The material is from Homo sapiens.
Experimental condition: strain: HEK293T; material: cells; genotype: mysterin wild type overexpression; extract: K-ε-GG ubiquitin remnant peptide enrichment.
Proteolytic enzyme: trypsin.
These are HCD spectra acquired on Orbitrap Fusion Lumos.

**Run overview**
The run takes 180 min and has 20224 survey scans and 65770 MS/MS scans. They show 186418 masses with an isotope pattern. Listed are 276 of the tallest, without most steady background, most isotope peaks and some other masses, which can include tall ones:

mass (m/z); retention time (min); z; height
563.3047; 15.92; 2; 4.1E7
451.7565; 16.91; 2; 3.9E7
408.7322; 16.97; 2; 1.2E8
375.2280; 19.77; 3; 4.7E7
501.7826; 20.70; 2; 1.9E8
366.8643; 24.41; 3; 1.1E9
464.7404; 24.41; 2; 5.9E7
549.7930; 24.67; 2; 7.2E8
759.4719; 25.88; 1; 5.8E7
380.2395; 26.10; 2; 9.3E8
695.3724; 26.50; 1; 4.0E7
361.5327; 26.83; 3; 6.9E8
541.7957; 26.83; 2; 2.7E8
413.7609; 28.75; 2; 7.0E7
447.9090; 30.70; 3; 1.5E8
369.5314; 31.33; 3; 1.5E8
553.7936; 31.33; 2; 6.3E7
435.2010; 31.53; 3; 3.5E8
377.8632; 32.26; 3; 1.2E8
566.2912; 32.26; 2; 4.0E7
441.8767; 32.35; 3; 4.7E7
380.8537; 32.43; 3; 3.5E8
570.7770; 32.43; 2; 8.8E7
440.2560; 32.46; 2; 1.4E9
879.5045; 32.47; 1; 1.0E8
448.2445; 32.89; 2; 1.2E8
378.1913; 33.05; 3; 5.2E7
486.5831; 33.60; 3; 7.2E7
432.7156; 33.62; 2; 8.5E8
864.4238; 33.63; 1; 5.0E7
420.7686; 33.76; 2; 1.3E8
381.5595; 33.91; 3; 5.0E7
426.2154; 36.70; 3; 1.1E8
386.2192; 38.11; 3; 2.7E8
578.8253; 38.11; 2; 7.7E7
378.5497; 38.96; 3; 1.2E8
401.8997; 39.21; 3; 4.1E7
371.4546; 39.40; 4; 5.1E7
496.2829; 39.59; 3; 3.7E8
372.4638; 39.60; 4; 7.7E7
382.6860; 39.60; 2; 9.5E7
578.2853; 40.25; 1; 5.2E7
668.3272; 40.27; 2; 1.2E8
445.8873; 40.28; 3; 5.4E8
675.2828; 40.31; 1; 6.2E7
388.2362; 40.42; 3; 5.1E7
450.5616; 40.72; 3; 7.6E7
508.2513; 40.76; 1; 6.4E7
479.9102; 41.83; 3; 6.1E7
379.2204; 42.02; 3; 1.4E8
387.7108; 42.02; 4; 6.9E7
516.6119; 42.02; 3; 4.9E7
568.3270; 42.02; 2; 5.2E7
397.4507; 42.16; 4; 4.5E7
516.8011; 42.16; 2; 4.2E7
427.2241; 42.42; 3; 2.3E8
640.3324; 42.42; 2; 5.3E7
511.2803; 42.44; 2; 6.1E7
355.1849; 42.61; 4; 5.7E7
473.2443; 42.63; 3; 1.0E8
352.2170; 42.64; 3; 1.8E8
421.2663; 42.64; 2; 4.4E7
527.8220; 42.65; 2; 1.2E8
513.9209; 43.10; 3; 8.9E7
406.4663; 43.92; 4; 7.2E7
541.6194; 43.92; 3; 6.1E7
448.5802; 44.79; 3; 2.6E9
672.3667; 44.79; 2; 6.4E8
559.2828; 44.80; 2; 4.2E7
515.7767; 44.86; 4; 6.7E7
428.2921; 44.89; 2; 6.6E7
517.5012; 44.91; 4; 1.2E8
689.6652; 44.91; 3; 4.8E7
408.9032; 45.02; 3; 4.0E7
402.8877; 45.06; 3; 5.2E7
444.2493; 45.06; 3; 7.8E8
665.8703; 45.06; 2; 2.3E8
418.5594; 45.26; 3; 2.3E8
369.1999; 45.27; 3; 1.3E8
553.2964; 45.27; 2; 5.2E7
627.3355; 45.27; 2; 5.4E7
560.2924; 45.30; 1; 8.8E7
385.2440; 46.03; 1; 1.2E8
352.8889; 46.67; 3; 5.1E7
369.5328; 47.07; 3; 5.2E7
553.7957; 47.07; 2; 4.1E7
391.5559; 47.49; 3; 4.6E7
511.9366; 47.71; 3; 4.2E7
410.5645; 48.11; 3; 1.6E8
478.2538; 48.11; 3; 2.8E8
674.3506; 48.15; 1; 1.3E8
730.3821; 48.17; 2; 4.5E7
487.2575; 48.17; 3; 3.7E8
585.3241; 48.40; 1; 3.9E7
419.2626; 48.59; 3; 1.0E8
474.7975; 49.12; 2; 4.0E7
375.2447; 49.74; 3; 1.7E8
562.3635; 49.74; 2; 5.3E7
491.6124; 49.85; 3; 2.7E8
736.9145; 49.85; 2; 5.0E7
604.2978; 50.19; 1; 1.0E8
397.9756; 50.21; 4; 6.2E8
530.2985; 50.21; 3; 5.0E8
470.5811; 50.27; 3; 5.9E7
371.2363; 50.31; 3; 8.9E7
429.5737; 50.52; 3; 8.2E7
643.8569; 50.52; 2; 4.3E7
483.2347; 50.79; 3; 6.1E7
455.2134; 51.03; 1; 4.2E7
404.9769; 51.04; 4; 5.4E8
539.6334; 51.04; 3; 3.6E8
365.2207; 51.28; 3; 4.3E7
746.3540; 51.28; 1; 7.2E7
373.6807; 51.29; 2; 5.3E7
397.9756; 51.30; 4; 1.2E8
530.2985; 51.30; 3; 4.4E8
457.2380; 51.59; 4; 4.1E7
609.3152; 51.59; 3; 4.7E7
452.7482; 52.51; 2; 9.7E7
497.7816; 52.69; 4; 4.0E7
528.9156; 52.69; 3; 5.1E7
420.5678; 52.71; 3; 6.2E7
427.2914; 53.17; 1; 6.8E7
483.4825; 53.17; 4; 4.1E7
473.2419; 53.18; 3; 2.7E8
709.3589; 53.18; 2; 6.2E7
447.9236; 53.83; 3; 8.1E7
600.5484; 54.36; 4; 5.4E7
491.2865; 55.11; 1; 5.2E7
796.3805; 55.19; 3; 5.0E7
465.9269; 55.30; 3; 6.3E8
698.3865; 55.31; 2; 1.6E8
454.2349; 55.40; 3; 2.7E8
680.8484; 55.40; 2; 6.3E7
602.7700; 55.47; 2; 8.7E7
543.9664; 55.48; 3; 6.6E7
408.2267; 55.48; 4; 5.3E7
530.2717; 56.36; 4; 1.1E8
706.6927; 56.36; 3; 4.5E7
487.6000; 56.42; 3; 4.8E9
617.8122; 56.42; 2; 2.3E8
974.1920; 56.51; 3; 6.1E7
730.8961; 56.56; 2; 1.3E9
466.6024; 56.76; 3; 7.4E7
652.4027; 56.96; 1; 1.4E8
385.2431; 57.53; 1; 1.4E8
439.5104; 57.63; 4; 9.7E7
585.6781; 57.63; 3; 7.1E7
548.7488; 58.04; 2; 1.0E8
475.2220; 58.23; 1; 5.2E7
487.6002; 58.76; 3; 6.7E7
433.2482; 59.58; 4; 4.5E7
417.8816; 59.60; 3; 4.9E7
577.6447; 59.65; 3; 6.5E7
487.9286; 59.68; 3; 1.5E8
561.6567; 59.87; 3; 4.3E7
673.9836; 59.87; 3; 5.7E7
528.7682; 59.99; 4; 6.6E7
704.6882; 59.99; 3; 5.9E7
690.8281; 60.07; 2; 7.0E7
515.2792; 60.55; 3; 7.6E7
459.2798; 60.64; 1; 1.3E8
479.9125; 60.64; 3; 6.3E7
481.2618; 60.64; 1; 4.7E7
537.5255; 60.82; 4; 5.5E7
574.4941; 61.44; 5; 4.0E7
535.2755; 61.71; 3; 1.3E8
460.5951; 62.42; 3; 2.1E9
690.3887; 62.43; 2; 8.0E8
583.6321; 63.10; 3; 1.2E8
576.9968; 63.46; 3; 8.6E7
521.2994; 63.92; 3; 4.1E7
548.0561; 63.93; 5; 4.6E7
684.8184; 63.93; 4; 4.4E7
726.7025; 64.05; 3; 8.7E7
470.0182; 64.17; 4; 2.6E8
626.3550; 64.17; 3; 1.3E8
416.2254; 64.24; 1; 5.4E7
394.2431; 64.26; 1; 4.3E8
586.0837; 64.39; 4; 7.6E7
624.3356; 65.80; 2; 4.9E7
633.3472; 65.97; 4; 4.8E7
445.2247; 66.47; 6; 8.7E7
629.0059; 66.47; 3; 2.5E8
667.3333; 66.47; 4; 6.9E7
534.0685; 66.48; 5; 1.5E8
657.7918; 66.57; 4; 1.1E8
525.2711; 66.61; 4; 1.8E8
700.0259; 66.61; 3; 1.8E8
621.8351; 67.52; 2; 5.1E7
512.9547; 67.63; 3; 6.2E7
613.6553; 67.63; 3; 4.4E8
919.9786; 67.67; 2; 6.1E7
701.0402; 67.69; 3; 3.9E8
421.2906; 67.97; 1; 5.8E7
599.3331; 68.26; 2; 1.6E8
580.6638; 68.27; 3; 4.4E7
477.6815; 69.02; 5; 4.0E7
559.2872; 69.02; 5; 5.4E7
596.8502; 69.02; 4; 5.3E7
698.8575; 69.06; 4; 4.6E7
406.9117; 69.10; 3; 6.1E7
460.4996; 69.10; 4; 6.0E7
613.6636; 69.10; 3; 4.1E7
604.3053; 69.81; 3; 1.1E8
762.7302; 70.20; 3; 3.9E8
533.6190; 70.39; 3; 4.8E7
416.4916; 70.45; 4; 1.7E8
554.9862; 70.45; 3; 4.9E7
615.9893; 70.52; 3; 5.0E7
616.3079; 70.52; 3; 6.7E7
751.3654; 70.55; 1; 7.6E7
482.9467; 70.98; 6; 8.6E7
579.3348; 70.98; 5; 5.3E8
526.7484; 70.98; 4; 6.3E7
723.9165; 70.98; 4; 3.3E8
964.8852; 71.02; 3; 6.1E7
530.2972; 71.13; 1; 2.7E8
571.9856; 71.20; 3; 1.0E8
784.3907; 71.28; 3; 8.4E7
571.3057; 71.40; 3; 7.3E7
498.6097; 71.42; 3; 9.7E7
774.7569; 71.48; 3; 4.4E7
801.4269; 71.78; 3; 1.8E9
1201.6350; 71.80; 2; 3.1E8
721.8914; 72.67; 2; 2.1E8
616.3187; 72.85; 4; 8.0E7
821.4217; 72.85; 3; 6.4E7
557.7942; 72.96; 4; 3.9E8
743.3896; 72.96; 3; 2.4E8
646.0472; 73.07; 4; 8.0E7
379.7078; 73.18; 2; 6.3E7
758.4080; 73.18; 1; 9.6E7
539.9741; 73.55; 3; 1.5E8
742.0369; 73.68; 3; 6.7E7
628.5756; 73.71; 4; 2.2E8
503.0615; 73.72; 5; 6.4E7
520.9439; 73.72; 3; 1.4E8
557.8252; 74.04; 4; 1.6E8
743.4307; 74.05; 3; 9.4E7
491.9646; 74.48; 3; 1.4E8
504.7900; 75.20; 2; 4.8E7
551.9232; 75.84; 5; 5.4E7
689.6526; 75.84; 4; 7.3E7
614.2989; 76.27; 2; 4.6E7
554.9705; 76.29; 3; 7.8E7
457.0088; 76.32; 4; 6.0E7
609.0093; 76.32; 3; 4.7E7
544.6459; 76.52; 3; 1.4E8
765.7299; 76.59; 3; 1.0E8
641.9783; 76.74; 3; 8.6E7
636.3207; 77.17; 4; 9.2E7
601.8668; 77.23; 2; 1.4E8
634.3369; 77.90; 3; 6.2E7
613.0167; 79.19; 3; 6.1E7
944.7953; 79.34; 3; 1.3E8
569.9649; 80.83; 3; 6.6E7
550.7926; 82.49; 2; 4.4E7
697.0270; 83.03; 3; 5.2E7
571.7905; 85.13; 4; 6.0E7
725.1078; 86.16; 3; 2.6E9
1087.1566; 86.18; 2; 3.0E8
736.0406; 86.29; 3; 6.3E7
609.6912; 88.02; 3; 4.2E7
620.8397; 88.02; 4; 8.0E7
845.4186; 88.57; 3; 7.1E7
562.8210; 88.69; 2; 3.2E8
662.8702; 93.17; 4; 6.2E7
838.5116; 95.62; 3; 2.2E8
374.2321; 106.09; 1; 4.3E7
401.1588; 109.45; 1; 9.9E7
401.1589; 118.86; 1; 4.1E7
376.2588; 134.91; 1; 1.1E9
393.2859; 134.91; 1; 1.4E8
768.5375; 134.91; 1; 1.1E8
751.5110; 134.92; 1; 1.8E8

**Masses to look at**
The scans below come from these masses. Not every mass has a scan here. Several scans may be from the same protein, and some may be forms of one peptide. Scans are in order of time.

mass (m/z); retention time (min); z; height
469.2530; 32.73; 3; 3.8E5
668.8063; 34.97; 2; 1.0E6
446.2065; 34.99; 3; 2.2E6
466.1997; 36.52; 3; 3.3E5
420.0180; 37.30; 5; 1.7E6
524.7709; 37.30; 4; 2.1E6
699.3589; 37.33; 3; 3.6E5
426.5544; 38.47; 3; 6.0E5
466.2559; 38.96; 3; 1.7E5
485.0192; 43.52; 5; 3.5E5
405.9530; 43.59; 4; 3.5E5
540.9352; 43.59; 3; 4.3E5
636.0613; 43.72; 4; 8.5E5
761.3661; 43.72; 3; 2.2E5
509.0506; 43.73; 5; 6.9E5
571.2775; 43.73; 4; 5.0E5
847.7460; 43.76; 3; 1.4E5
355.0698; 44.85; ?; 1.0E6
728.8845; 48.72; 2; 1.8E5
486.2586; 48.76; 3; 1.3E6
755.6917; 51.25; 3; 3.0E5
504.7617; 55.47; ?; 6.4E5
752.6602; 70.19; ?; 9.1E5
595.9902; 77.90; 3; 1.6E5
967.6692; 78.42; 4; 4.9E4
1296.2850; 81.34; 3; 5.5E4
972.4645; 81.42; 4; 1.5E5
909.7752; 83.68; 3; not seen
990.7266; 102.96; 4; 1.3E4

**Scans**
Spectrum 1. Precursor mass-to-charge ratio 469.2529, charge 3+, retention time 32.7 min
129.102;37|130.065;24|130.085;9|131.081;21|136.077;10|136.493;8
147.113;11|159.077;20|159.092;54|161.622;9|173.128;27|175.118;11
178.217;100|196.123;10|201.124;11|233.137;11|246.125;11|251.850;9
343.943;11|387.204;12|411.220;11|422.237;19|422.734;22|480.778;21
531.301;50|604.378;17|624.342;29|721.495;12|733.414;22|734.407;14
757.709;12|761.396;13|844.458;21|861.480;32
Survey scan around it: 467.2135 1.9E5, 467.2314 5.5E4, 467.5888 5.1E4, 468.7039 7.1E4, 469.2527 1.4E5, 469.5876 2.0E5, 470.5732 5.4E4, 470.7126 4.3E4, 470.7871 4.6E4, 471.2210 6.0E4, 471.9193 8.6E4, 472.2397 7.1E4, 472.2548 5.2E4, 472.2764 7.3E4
Top hit: ASWTVQESK[GG]KK (medium) / ASWTVQESKK[GG]K (very low)
Source protein: E3 ubiquitin-protein ligase RNF213 (RNF213, Q63HN8)
Peak annotations for the leading candidate:
- 147.113: y1
- 604.378: y4
- 733.414: y5
- 861.480: y6
- 480.778: y7++
- 531.301: y8++
- 624.342: y9++
- 159.077: b2
- 129.102: y1-H2O
- 130.085: y1-NH3
- 844.458: y6-NH3
- 422.237: y6-H2O++
- 422.734: y6-NH3++
- 131.081: a2
- 173.128: int(TV-CO)
- 201.124: int(TV)
- 387.204: int(WTV)
- 159.092: imm(W)

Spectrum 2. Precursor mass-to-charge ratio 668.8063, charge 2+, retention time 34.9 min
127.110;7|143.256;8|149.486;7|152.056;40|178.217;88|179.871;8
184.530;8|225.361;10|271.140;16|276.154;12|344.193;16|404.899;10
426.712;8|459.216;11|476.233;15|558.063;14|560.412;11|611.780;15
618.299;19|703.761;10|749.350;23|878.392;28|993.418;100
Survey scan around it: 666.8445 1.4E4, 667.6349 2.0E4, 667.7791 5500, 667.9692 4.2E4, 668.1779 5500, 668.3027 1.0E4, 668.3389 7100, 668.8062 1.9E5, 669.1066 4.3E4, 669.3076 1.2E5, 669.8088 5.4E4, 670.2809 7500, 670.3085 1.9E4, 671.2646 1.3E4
Top hit: TK[GG]DEMAAAEEK (high)
Source protein: E3 ubiquitin-protein ligase RNF213 (RNF213, Q63HN8)
Peak annotations:
- 276.154: y2
- 476.233: y4
- 618.299: y6
- 749.350: y7
- 878.392: y8
- 993.418: y9
- 344.193: b2
- 459.216: b3

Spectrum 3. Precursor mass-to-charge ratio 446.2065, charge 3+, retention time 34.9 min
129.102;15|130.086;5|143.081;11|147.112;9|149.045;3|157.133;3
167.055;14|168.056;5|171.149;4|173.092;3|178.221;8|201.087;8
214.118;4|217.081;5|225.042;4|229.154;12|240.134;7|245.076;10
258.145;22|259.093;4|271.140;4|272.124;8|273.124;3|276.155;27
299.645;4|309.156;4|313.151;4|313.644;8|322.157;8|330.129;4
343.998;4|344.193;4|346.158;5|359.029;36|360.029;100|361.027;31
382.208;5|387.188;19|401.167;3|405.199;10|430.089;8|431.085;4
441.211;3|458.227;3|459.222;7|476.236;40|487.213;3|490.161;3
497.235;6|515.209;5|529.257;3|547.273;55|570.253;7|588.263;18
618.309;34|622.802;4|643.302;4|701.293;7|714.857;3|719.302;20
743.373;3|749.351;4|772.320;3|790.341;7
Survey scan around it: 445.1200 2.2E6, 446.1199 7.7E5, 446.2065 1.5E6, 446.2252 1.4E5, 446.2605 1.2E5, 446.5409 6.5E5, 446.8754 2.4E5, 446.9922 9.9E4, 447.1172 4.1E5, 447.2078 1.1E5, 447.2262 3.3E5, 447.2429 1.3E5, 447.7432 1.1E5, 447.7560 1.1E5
The same neutral mass as scan 2, in a different charge state and at about the same time. Shared peaks include scan 2's b2, b3, y2, y4, y6 and y7.
Top hit: TK[GG]DEMAAAEEK (high)
Source protein: E3 ubiquitin-protein ligase RNF213 (RNF213, Q63HN8)
Peak annotations:
- 147.112: y1
- 276.155: y2
- 405.199: y3
- 476.236: y4
- 547.273: y5
- 618.309: y6
- 749.351: y7
- 344.193: b2
- 459.222: b3
- 588.263: b4
- 719.302: b5
- 790.341: b6
- 129.102: y1-H2O
- 130.086: y1-NH3
- 258.145: y2-H2O
- 387.188: y3-H2O
- 458.227: y4-H2O
- 529.257: y5-H2O
- 441.211: b3-H2O
- 570.253: b4-H2O
- 701.293: b5-H2O
- 143.081: int(AA)
- 173.092: int(AE-CO)
- 201.087: int(AE)
- 214.118: int(AAA)
- 217.081: int(DE-CO)
- 245.076: int(DE)
- 259.093: int(EE)
- 272.124: int(AAE)
- 330.129: int(AEE)
- 401.167: int(AAEE)
- 487.213: int(K[GG]DE)

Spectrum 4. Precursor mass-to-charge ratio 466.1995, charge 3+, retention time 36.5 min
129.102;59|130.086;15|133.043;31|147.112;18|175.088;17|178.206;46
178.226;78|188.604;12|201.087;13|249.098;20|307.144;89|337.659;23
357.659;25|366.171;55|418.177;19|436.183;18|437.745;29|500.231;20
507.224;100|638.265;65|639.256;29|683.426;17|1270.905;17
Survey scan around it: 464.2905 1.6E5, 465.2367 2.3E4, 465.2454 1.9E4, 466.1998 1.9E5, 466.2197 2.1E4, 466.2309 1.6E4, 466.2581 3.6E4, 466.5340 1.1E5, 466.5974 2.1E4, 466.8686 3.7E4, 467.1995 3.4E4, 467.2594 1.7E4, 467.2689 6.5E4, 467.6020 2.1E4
Top hit: C[Carbamidomethyl]PK[GG]C[Carbamidomethyl]VMAEC[Carbamidomethyl]K (high)
Source protein: Lysine-specific demethylase 5C (KDM5C, P41229)
Peak annotations:
- 147.112: y1
- 307.144: y2
- 436.183: y3
- 507.224: y4
- 638.265: y5
- 500.231: b3
- 129.102: y1-H2O
- 130.086: y1-NH3
- 418.177: y3-H2O
- 133.043: a1
- 201.087: int(AE)

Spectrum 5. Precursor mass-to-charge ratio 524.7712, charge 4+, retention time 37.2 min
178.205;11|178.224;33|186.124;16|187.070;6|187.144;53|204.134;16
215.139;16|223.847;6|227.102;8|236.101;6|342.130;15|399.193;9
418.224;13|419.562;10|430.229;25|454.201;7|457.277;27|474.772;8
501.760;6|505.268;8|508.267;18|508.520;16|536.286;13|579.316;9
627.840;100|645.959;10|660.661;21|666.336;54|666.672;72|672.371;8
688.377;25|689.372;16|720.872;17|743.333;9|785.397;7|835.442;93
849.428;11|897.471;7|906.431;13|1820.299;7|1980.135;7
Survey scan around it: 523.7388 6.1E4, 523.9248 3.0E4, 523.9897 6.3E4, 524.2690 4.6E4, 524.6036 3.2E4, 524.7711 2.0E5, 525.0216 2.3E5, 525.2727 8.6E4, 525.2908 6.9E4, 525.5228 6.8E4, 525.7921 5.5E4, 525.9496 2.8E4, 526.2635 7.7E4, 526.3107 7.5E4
Top hit: VGKNEQGEPEDLKK[GG]PEGK (fairly high) / VGKNEQGEPEDLK[GG]KPEGK (very low)
Source protein: E3 ubiquitin-protein ligase RNF213 (RNF213, Q63HN8)
Peak annotations for the leading candidate:
- 204.134: y2
- 430.229: y4
- 672.371: y5
- 457.277: y7++
- 579.316: y9++
- 627.840: y10++
- 720.872: y12++
- 849.428: y14++
- 906.431: y15++
- 666.336: y17+++
- 186.124: y2-H2O
- 342.130: int(PED)
- 666.672: y17+++ isotope

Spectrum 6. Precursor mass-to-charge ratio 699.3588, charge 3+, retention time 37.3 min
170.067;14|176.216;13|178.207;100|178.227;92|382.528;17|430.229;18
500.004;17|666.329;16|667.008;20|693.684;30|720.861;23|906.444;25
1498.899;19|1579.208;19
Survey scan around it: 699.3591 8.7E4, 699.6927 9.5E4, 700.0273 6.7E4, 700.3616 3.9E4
Top hit: VGKNEQGEPEDLK[GG]KPEGK (very low) / VGKNEQGEPEDLKK[GG]PEGK (very low)
Source protein: E3 ubiquitin-protein ligase RNF213 (RNF213, Q63HN8), if the peptide is right
Peak annotations for the leading candidate:
- 430.229: y4
- 720.861: y12++
- 906.444: y15++
- 693.684: precursor-NH3+++

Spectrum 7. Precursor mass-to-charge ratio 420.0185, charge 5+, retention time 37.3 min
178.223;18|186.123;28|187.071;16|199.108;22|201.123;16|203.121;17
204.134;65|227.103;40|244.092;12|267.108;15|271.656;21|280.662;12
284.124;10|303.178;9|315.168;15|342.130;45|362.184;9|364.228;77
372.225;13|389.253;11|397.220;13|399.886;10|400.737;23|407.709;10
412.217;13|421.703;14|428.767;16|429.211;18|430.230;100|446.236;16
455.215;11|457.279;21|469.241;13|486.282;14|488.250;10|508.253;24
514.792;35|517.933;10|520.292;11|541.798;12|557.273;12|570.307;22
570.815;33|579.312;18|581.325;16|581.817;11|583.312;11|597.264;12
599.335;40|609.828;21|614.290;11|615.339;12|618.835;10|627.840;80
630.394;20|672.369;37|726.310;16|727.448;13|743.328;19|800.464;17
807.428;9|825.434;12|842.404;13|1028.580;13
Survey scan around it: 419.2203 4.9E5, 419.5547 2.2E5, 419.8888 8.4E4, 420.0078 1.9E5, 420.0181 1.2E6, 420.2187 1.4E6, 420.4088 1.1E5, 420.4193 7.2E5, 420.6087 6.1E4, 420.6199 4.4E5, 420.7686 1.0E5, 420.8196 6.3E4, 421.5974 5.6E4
Same neutral mass as scan 5, at another charge and at about the same time. Shared peaks include that scan's y2, y4, y5, y7++, y9++ and y10++.
Top hit: VGKNEQGEPEDLKK[GG]PEGK (fairly high)
Source protein: E3 ubiquitin-protein ligase RNF213 (RNF213, Q63HN8)
Peak annotations:
- 204.134: y2
- 430.230: y4
- 672.369: y5
- 800.464: y6
- 400.737: y6++
- 457.279: y7++
- 1028.580: y8
- 514.792: y8++
- 579.312: y9++
- 627.840: y10++
- 842.404: b8
- 421.703: b8++
- 186.123: y2-H2O
- 315.168: y3-H2O
- 412.217: y4-H2O
- 570.307: y9-H2O++
- 618.835: y10-H2O++
- 284.124: int(GEP)
- 342.130: int(PED)
- 429.211: int(GKNE)
- 455.215: int(PEDL)
- 469.241: int(K[GG]PE)
- 583.312: int(PEDLK)

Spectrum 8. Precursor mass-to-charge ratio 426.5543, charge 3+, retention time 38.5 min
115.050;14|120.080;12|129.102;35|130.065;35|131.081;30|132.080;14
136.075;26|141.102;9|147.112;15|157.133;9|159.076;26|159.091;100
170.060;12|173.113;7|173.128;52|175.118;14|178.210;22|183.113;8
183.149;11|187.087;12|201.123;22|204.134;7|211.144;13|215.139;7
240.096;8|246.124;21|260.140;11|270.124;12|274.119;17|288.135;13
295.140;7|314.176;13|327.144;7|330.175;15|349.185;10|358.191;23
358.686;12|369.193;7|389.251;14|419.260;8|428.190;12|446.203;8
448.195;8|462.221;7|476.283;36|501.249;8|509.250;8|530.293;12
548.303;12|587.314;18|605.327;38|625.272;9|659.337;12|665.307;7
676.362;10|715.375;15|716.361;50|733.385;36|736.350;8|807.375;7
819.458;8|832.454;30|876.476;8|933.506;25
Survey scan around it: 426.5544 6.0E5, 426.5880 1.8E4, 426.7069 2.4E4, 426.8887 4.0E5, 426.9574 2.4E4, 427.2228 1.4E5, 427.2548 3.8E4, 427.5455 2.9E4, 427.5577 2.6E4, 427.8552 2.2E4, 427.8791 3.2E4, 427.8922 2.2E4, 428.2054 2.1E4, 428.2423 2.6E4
Top hit: ASWTVQESK[GG]K (high)
Source protein: E3 ubiquitin-protein ligase RNF213 (RNF213, Q63HN8)
Peak annotations:
- 147.112: y1
- 389.251: y2
- 476.283: y3
- 605.327: y4
- 733.385: y5
- 832.454: y6
- 933.506: y7
- 159.076: b2
- 446.203: b4
- 129.102: y1-H2O
- 587.314: y4-H2O
- 715.375: y5-H2O
- 716.361: y5-NH3
- 358.191: y5-H2O++
- 358.686: y5-NH3++
- 327.144: b3-H2O
- 428.190: b4-H2O
- 131.081: a2
- 173.128: int(TV-CO)
- 183.113: int(TV-H2O)
- 201.123: int(TV)
- 246.124: int(SW-CO)
- 260.140: int(WT-CO)
- 270.124: int(WT-H2O)
- 274.119: int(SW)
- 288.135: int(WT)
- 159.091: imm(W)

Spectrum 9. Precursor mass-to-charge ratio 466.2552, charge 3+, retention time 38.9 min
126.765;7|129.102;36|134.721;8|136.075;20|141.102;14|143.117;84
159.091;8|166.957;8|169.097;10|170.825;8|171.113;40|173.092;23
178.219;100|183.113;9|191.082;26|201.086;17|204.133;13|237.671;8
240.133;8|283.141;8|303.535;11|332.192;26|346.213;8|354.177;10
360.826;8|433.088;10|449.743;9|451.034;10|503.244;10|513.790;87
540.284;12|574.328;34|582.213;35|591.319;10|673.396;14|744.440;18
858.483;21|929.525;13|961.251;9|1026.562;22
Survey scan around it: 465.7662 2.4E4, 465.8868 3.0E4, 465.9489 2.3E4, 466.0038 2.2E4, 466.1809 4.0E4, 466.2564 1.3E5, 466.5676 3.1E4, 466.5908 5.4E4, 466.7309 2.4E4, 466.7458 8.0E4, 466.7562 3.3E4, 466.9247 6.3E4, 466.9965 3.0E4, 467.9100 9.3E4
Top hit: AVAEPANAVK[GG]GAGK (high)
Source protein: E3 ubiquitin-protein ligase RNF213 (RNF213, Q63HN8)
Peak annotations:
- 204.133: y2
- 332.192: y4
- 574.328: y5
- 673.396: y6
- 744.440: y7
- 858.483: y8
- 929.525: y9
- 1026.562: y10
- 513.790: y10++
- 171.113: b2
- 129.102: y1-H2O
- 143.117: a2
- 141.102: int(PA-CO)
- 169.097: int(PA)
- 173.092: int(AE-CO)
- 201.086: int(AE)
- 283.141: int(PAN)
- 354.177: int(PANA)

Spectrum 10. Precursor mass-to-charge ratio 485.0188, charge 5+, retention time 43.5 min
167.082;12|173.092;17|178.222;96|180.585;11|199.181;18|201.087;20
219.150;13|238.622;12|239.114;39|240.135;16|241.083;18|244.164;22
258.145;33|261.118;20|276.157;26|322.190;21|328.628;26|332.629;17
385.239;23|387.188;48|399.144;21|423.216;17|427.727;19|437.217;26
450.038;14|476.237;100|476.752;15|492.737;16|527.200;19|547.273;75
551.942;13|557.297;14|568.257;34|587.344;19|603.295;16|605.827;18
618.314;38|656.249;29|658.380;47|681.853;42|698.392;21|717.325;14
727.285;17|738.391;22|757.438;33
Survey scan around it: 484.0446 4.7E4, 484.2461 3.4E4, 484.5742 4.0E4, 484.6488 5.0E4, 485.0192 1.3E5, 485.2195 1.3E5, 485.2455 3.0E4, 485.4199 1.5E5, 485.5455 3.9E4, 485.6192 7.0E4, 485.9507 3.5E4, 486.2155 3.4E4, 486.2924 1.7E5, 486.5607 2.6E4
Against scan 2, the neutral mass is about 1084.46 Da heavier. The peaks in common include scan 2's y2, y4 and y6.
Top hit: THC[Carbamidomethyl]QEAETK[GG]TKDEMAAAEEK (low) / THC[Carbamidomethyl]QEAETKTK[GG]DEMAAAEEK (very low)
Source protein: E3 ubiquitin-protein ligase RNF213 (RNF213, Q63HN8)
Peak annotations for the leading candidate:
- 276.157: y2
- 476.237: y4
- 238.622: y4++
- 547.273: y5
- 618.314: y6
- 239.114: b2
- 399.144: b3
- 527.200: b4
- 656.249: b5
- 328.628: b5++
- 727.285: b6
- 258.145: y2-H2O
- 387.188: y3-H2O
- 173.092: int(EA-CO)
- 201.087: int(EA)

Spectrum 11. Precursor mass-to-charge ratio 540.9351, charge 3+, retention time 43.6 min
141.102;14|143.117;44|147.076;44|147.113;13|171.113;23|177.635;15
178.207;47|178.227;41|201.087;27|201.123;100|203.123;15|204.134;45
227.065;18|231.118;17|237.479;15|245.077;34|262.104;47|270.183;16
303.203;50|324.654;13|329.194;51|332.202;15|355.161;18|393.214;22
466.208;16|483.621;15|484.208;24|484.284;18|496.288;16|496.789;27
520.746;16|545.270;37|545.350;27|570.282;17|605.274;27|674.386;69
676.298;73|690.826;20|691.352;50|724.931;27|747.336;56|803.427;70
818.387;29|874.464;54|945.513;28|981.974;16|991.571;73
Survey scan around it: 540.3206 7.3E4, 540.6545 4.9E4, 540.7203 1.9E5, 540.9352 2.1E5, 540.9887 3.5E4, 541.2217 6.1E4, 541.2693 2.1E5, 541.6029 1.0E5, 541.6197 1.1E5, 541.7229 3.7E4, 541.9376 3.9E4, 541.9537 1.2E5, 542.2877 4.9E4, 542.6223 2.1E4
Top hit: TKDEMAAAEEK[GG]VGK (high)
Source protein: E3 ubiquitin-protein ligase RNF213 (RNF213, Q63HN8)
Peak annotations:
- 147.113: y1
- 204.134: y2
- 303.203: y3
- 674.386: y5
- 803.427: y6
- 874.464: y7
- 945.513: y8
- 676.298: b6
- 747.336: b7
- 393.214: y6-H2O++

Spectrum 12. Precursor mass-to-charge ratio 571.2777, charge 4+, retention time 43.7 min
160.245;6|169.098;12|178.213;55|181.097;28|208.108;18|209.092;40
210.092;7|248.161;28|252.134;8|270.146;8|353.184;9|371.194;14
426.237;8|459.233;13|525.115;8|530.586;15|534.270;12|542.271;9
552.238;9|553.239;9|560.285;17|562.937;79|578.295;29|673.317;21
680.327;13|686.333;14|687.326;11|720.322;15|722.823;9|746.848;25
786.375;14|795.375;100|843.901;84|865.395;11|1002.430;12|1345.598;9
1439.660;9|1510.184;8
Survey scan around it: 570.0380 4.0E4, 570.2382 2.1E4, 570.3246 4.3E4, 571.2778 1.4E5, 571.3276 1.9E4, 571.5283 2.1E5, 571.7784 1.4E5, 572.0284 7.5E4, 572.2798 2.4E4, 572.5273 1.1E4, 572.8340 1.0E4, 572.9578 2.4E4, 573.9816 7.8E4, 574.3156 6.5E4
Top hit: QPPATTPPFK[GG]THC[Carbamidomethyl]QEAETK (fairly high)
Source protein: E3 ubiquitin-protein ligase RNF213 (RNF213, Q63HN8)
Peak annotations:
- 248.161: y2
- 1002.430: y8
- 552.238: y9++
- 673.317: y10++
- 746.848: y11++
- 795.375: y12++
- 530.586: y12+++
- 843.901: y13++
- 562.937: y13+++
- 686.333: y17+++
- 687.326: y6-H2O
- 786.375: y12-H2O++
- 208.108: b2-H2O
- 209.092: b2-NH3
- 578.295: b6-H2O
- 169.098: int(PA)
- 252.134: int(PAT-H2O)
- 270.146: int(PAT)
- 371.194: int(PATT)

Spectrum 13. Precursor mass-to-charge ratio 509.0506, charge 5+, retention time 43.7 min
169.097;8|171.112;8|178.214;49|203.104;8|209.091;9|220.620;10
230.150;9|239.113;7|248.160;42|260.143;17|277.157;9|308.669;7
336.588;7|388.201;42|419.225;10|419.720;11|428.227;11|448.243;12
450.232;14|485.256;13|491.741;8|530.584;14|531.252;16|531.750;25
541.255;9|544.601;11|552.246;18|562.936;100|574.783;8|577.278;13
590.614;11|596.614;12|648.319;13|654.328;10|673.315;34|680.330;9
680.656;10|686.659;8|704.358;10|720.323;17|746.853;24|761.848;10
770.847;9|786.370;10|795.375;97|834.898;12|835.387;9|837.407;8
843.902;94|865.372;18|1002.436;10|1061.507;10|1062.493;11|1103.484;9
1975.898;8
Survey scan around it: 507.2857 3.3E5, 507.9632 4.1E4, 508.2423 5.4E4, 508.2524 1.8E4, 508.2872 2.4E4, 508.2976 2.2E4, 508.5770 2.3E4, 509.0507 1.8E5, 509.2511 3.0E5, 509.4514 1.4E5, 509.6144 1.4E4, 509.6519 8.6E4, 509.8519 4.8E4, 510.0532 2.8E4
Relative to scan 12, this peptide measures about 259.13 Da heavier. Recurring here: scan 12's y8, y9++, y10++, y11++, y12++, y12+++, y13++ and y13+++.
Top hit: MKQPPATTPPFK[GG]THC[Carbamidomethyl]QEAETK (high)
Source protein: E3 ubiquitin-protein ligase RNF213 (RNF213, Q63HN8)
Peak annotations:
- 248.160: y2
- 448.243: y4
- 577.278: y5
- 865.372: y7
- 1002.436: y8
- 1103.484: y9
- 552.246: y9++
- 673.315: y10++
- 746.853: y11++
- 795.375: y12++
- 530.584: y12+++
- 843.902: y13++
- 562.936: y13+++
- 596.614: y14+++
- 260.143: b2
- 388.201: b3
- 485.256: b4
- 428.227: b8++
- 230.150: y2-H2O
- 786.370: y12-H2O++
- 834.898: y13-H2O++
- 835.387: y13-NH3++
- 419.225: b8-H2O++
- 169.097: int(PA)
- 203.104: int(TT)
- 239.113: int(TH)

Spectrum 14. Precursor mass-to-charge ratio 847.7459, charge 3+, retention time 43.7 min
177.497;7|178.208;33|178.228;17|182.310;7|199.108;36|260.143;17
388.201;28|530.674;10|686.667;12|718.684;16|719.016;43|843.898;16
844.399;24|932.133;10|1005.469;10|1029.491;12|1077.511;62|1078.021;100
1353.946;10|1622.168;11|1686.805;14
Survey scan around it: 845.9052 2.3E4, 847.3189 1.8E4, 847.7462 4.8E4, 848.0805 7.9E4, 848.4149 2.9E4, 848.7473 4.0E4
The same neutral mass as scan 13, at another charge and at about the same time. Recurring here: that scan's b2, b3 and y13++.
Top hit: MKQPPATTPPFK[GG]THC[Carbamidomethyl]QEAETK (low)
Source protein: E3 ubiquitin-protein ligase RNF213 (RNF213, Q63HN8), if the peptide is right
Peak annotations:
- 1686.805: y13
- 843.898: y13++
- 1077.511: y18++
- 718.684: y18+++
- 260.143: b2
- 388.201: b3
- 844.399: y13++ isotope
- 1078.021: y18++ isotope

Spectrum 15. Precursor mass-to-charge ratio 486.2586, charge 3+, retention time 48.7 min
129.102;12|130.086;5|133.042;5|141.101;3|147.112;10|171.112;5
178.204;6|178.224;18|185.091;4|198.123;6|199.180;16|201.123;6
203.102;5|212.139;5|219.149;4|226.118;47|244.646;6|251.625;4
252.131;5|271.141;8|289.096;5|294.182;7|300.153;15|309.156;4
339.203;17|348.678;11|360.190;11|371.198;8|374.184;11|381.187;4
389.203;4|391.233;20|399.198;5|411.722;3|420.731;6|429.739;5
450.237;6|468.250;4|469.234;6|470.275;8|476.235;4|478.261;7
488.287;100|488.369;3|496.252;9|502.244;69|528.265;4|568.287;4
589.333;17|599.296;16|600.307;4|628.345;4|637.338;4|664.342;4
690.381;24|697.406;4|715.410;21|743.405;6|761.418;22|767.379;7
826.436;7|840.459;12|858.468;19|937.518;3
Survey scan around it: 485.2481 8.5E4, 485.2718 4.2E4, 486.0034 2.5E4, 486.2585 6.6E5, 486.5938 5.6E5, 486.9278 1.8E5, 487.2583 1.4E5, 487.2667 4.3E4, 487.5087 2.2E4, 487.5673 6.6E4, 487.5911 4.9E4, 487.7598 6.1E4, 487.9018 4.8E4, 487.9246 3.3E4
Top hit: MK[GG]QPPATTPPFK (high)
Source protein: E3 ubiquitin-protein ligase RNF213 (RNF213, Q63HN8)
Peak annotations:
- 147.112: y1
- 294.182: y2
- 391.233: y3
- 488.287: y4
- 244.646: y4++
- 589.333: y5
- 690.381: y6
- 761.418: y7
- 858.468: y8
- 429.739: y8++
- 478.261: y9++
- 374.184: b2
- 502.244: b3
- 251.625: b3++
- 599.296: b4
- 300.153: b4++
- 348.678: b5++
- 767.379: b6
- 129.102: y1-H2O
- 130.086: y1-NH3
- 470.275: y4-H2O
- 743.405: y7-H2O
- 840.459: y8-H2O
- 420.731: y8-H2O++
- 937.518: y9-H2O
- 476.235: b8-H2O++
- 185.091: int(TT-H2O)
- 198.123: int(QP-CO)
- 203.102: int(TT)
- 226.118: int(QP)

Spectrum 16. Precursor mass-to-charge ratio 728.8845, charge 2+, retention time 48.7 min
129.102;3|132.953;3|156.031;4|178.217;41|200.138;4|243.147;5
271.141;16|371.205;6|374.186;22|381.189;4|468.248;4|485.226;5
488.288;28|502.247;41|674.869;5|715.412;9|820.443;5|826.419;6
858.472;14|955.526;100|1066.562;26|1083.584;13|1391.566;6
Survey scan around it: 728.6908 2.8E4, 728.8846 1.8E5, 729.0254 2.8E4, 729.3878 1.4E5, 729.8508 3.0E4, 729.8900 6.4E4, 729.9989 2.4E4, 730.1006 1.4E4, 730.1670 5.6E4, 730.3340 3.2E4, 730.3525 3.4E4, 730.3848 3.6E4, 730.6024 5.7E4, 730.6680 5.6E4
Same neutral mass as scan 15, in a different charge state and at about the same time. Recurring here: that scan's b2, b3, y4 and y8.
Top hit: MK[GG]QPPATTPPFK (fairly high)
Source protein: E3 ubiquitin-protein ligase RNF213 (RNF213, Q63HN8)
Peak annotations:
- 488.288: y4
- 858.472: y8
- 955.526: y9
- 1083.584: y10
- 374.186: b2
- 502.247: b3
- 129.102: y1-H2O
- 1066.562: y10-NH3
- 371.205: int(K[GG]Q)
- 468.248: int(PPATT)

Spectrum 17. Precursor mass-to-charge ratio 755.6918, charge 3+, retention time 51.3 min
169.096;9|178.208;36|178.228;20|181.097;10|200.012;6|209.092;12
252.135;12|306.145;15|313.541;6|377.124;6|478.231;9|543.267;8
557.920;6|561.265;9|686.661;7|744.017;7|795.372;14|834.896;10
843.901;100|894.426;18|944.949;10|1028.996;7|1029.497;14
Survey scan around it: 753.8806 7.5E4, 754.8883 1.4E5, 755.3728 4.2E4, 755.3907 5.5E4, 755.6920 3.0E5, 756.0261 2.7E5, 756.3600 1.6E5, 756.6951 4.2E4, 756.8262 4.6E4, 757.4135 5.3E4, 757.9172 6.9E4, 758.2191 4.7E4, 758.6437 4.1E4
Against scan 13, this peptide measures about 276.16 Da lighter. Shared peaks include scan 13's y12++ and y13++. Shifted by that mass: that scan's b4 to 209.092 (b2 here).
Top hit: [Gln->pyro-Glu]-QPPATTPPFK[GG]THC[Carbamidomethyl]QEAETK (fairly high) / [Gln->pyro-Glu]-QPPATTPPFKTHC[Carbamidomethyl]QEAETK[GG] (very low)
Source protein: E3 ubiquitin-protein ligase RNF213 (RNF213, Q63HN8)
Peak annotations for the leading candidate:
- 795.372: y12++
- 843.901: y13++
- 894.426: y14++
- 1028.996: y17++
- 209.092: b2
- 306.145: b3
- 478.231: b5
- 834.896: y13-H2O++
- 561.265: b6-H2O
- 181.097: a2
- 169.096: int(PA)
- 1029.497: y17++ isotope

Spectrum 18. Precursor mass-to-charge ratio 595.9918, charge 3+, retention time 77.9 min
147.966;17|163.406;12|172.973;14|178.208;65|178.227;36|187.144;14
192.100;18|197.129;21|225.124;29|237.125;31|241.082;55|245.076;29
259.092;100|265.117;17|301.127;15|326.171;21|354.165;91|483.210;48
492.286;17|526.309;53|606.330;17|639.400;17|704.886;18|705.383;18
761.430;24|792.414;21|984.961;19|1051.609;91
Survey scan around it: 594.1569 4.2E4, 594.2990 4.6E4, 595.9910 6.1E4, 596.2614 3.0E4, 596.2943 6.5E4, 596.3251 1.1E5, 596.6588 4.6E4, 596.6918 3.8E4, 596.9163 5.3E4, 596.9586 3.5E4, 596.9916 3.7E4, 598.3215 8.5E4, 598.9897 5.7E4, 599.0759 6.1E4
Top hit: YTLDELPAMLHK[GG]LK (medium) / YTLDELPAMLHKLK[GG] (very low)
Source protein: Lysine-specific demethylase 5C (KDM5C, P41229)
Peak annotations for the leading candidate:
- 639.400: y4
- 1051.609: y8
- 526.309: y8++
- 704.886: y11++
- 761.430: y12++
- 265.117: b2
- 237.125: a2
- 705.383: y11++ isotope

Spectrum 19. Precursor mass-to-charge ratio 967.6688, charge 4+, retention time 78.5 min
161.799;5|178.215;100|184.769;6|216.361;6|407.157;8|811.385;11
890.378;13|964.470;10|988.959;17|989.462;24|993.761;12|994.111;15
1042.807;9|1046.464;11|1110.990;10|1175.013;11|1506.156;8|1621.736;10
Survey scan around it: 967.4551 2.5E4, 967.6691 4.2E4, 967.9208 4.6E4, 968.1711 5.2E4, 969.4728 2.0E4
Top hit: EEGGPC[Carbamidomethyl]LFPGSDSWQENPEEPC[Carbamidomethyl]SK[GG]ASWTVQESK with an M+1 precursor (low) / EEGGPC[Carbamidomethyl]LFPGSDSWQEN[Deamidated]PEEPC[Carbamidomethyl]SK[GG]ASWTVQESK (very low)
Source protein: E3 ubiquitin-protein ligase RNF213 (RNF213, Q63HN8), if the peptide is right
Peak annotations for the leading candidate:
- 964.470: y8
- 1621.736: y13
- 811.385: y13++
- 988.959: y16++
- 890.378: b8
- 989.462: y16++ isotope

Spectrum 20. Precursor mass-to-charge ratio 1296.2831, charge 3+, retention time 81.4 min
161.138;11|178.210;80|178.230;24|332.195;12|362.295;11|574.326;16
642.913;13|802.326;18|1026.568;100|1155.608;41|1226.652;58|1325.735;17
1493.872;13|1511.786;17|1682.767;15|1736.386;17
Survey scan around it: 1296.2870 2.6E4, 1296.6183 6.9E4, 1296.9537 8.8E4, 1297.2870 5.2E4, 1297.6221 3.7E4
Relative to scan 9, this peptide measures about 2490.08 Da heavier. Shared peaks include scan 9's y4, y5 and y10.
Top hit: GGSSEPGTELQTTEQQAGASASMAVDAVAEPANAVK[GG]GAGK (low)
Source protein: E3 ubiquitin-protein ligase RNF213 (RNF213, Q63HN8), if the peptide is right
Peak annotations:
- 332.195: y4
- 574.326: y5
- 1026.568: y10
- 1155.608: y11
- 1226.652: y12
- 1325.735: y13
- 1511.786: y15
- 802.326: b9

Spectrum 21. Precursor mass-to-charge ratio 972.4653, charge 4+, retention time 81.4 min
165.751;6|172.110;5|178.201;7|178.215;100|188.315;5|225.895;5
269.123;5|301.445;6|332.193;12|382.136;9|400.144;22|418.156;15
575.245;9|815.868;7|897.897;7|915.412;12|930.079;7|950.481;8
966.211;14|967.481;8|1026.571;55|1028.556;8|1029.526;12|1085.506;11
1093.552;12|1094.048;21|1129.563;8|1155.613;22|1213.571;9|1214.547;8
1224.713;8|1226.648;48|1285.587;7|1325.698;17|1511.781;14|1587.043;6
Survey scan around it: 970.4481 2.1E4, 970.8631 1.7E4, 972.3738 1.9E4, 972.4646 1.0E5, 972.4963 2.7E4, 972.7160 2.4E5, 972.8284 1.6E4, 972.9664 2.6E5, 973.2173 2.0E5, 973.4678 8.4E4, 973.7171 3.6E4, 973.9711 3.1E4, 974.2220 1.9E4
Top hit: GGSSEPGTELQTTEQQAGASASMAVDAVAEPANAVK[GG]GAGK (fairly high)
Source protein: E3 ubiquitin-protein ligase RNF213 (RNF213, Q63HN8)
Peak annotations:
- 332.193: y4
- 1026.571: y10
- 1155.613: y11
- 1226.648: y12
- 1511.781: y15
- 950.481: y19++
- 1029.526: y21++
- 1093.552: y23++
- 418.156: b5
- 915.412: b10
- 400.144: b5-H2O
- 1094.048: y23++ isotope

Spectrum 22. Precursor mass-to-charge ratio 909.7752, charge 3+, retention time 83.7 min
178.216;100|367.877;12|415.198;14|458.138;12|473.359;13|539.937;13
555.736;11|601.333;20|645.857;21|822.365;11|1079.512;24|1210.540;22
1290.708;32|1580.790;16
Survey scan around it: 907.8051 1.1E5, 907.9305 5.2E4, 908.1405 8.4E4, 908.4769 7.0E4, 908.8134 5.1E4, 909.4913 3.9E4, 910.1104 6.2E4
Top hit: SIAK[GG]FFDHSGTLVMDAYEPEISR (low)
Source protein: Signal peptidase complex subunit 2 (SPCS2, Q15005), if the peptide is right
Peak annotations:
- 601.333: y5
- 1079.512: y9
- 1210.540: y10
- 1580.790: y14

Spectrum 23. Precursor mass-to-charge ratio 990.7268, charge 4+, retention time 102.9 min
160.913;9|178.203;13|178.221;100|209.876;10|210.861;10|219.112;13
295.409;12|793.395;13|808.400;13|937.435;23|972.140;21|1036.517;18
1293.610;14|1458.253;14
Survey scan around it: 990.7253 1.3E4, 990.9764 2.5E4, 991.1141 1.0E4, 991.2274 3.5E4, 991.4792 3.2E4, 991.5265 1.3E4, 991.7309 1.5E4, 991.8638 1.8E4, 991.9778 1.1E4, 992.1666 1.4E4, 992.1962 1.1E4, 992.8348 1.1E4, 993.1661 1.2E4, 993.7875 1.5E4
Top hit: AFLDQMNNLPC[Carbamidomethyl]AMHQIGDVK[GG]GVLEQVEAYQAEAR (low)
Source protein: Lysine-specific demethylase 5C (KDM5C, P41229), if the peptide is right
Peak annotations:
- 808.400: y7
- 937.435: y8
- 1036.517: y9
- 1293.610: y11
- 219.112: b2

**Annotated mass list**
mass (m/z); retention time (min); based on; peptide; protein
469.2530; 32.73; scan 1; ASWTVQESK[GG]KK (site uncertain); RNF213
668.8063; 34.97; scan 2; TK[GG]DEMAAAEEK; RNF213
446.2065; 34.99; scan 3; TK[GG]DEMAAAEEK; RNF213
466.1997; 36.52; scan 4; C[Carbamidomethyl]PK[GG]C[Carbamidomethyl]VMAEC[Carbamidomethyl]K; KDM5C
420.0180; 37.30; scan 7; VGKNEQGEPEDLKK[GG]PEGK; RNF213
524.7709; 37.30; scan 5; VGKNEQGEPEDLKK[GG]PEGK (site uncertain); RNF213
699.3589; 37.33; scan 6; VGKNEQGEPEDLK[GG]KPEGK (only a guess); RNF213, if the peptide is right
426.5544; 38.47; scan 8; ASWTVQESK[GG]K; RNF213
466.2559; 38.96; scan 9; AVAEPANAVK[GG]GAGK; RNF213
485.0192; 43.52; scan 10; THC[Carbamidomethyl]QEAETK[GG]TKDEMAAAEEK (site uncertain); RNF213
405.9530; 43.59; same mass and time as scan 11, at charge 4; TKDEMAAAEEK[GG]VGK; RNF213
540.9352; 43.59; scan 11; TKDEMAAAEEK[GG]VGK; RNF213
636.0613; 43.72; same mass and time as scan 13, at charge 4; MKQPPATTPPFK[GG]THC[Carbamidomethyl]QEAETK; RNF213
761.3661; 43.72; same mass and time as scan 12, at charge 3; QPPATTPPFK[GG]THC[Carbamidomethyl]QEAETK; RNF213
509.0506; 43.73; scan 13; MKQPPATTPPFK[GG]THC[Carbamidomethyl]QEAETK; RNF213
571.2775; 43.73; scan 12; QPPATTPPFK[GG]THC[Carbamidomethyl]QEAETK; RNF213
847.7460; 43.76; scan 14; MKQPPATTPPFK[GG]THC[Carbamidomethyl]QEAETK (uncertain); RNF213, if the peptide is right
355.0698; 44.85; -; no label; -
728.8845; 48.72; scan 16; MK[GG]QPPATTPPFK; RNF213
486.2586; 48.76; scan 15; MK[GG]QPPATTPPFK; RNF213
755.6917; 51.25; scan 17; [Gln->pyro-Glu]-QPPATTPPFK[GG]THC[Carbamidomethyl]QEAETK (site uncertain); RNF213
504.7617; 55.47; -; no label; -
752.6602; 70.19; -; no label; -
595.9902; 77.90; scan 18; YTLDELPAMLHK[GG]LK (site uncertain); KDM5C
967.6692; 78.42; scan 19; EEGGPC[Carbamidomethyl]LFPGSDSWQENPEEPC[Carbamidomethyl]SK[GG]ASWTVQESK with an M+1 precursor (only a guess); RNF213, if the peptide is right
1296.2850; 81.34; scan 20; GGSSEPGTELQTTEQQAGASASMAVDAVAEPANAVK[GG]GAGK (uncertain); RNF213, if the peptide is right
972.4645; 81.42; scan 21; GGSSEPGTELQTTEQQAGASASMAVDAVAEPANAVK[GG]GAGK; RNF213
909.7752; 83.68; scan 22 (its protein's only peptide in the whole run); SIAK[GG]FFDHSGTLVMDAYEPEISR (uncertain); SPCS2, if the peptide is right (rests on one peptide)
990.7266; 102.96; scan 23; AFLDQMNNLPC[Carbamidomethyl]AMHQIGDVK[GG]GVLEQVEAYQAEAR (uncertain); KDM5C, if the peptide is right

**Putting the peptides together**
- Scans 1, 2, 3, 5, 7, 8, 9, 10, 11, 12, 13, 15, 16, 17 and 21: 11 peptides of E3 ubiquitin-protein ligase RNF213 (RNF213, Q63HN8). These scans cover residues 81-91, 248-287 and 296-345 of its 5207 residues. Scans 6, 14, 19 and 20 may belong here too.
- Scans 4 and 18: 2 peptides of Lysine-specific demethylase 5C (KDM5C, P41229). These scans cover residues 368-377 and 751-764 of its 1560 residues. Scan 23 may belong here too.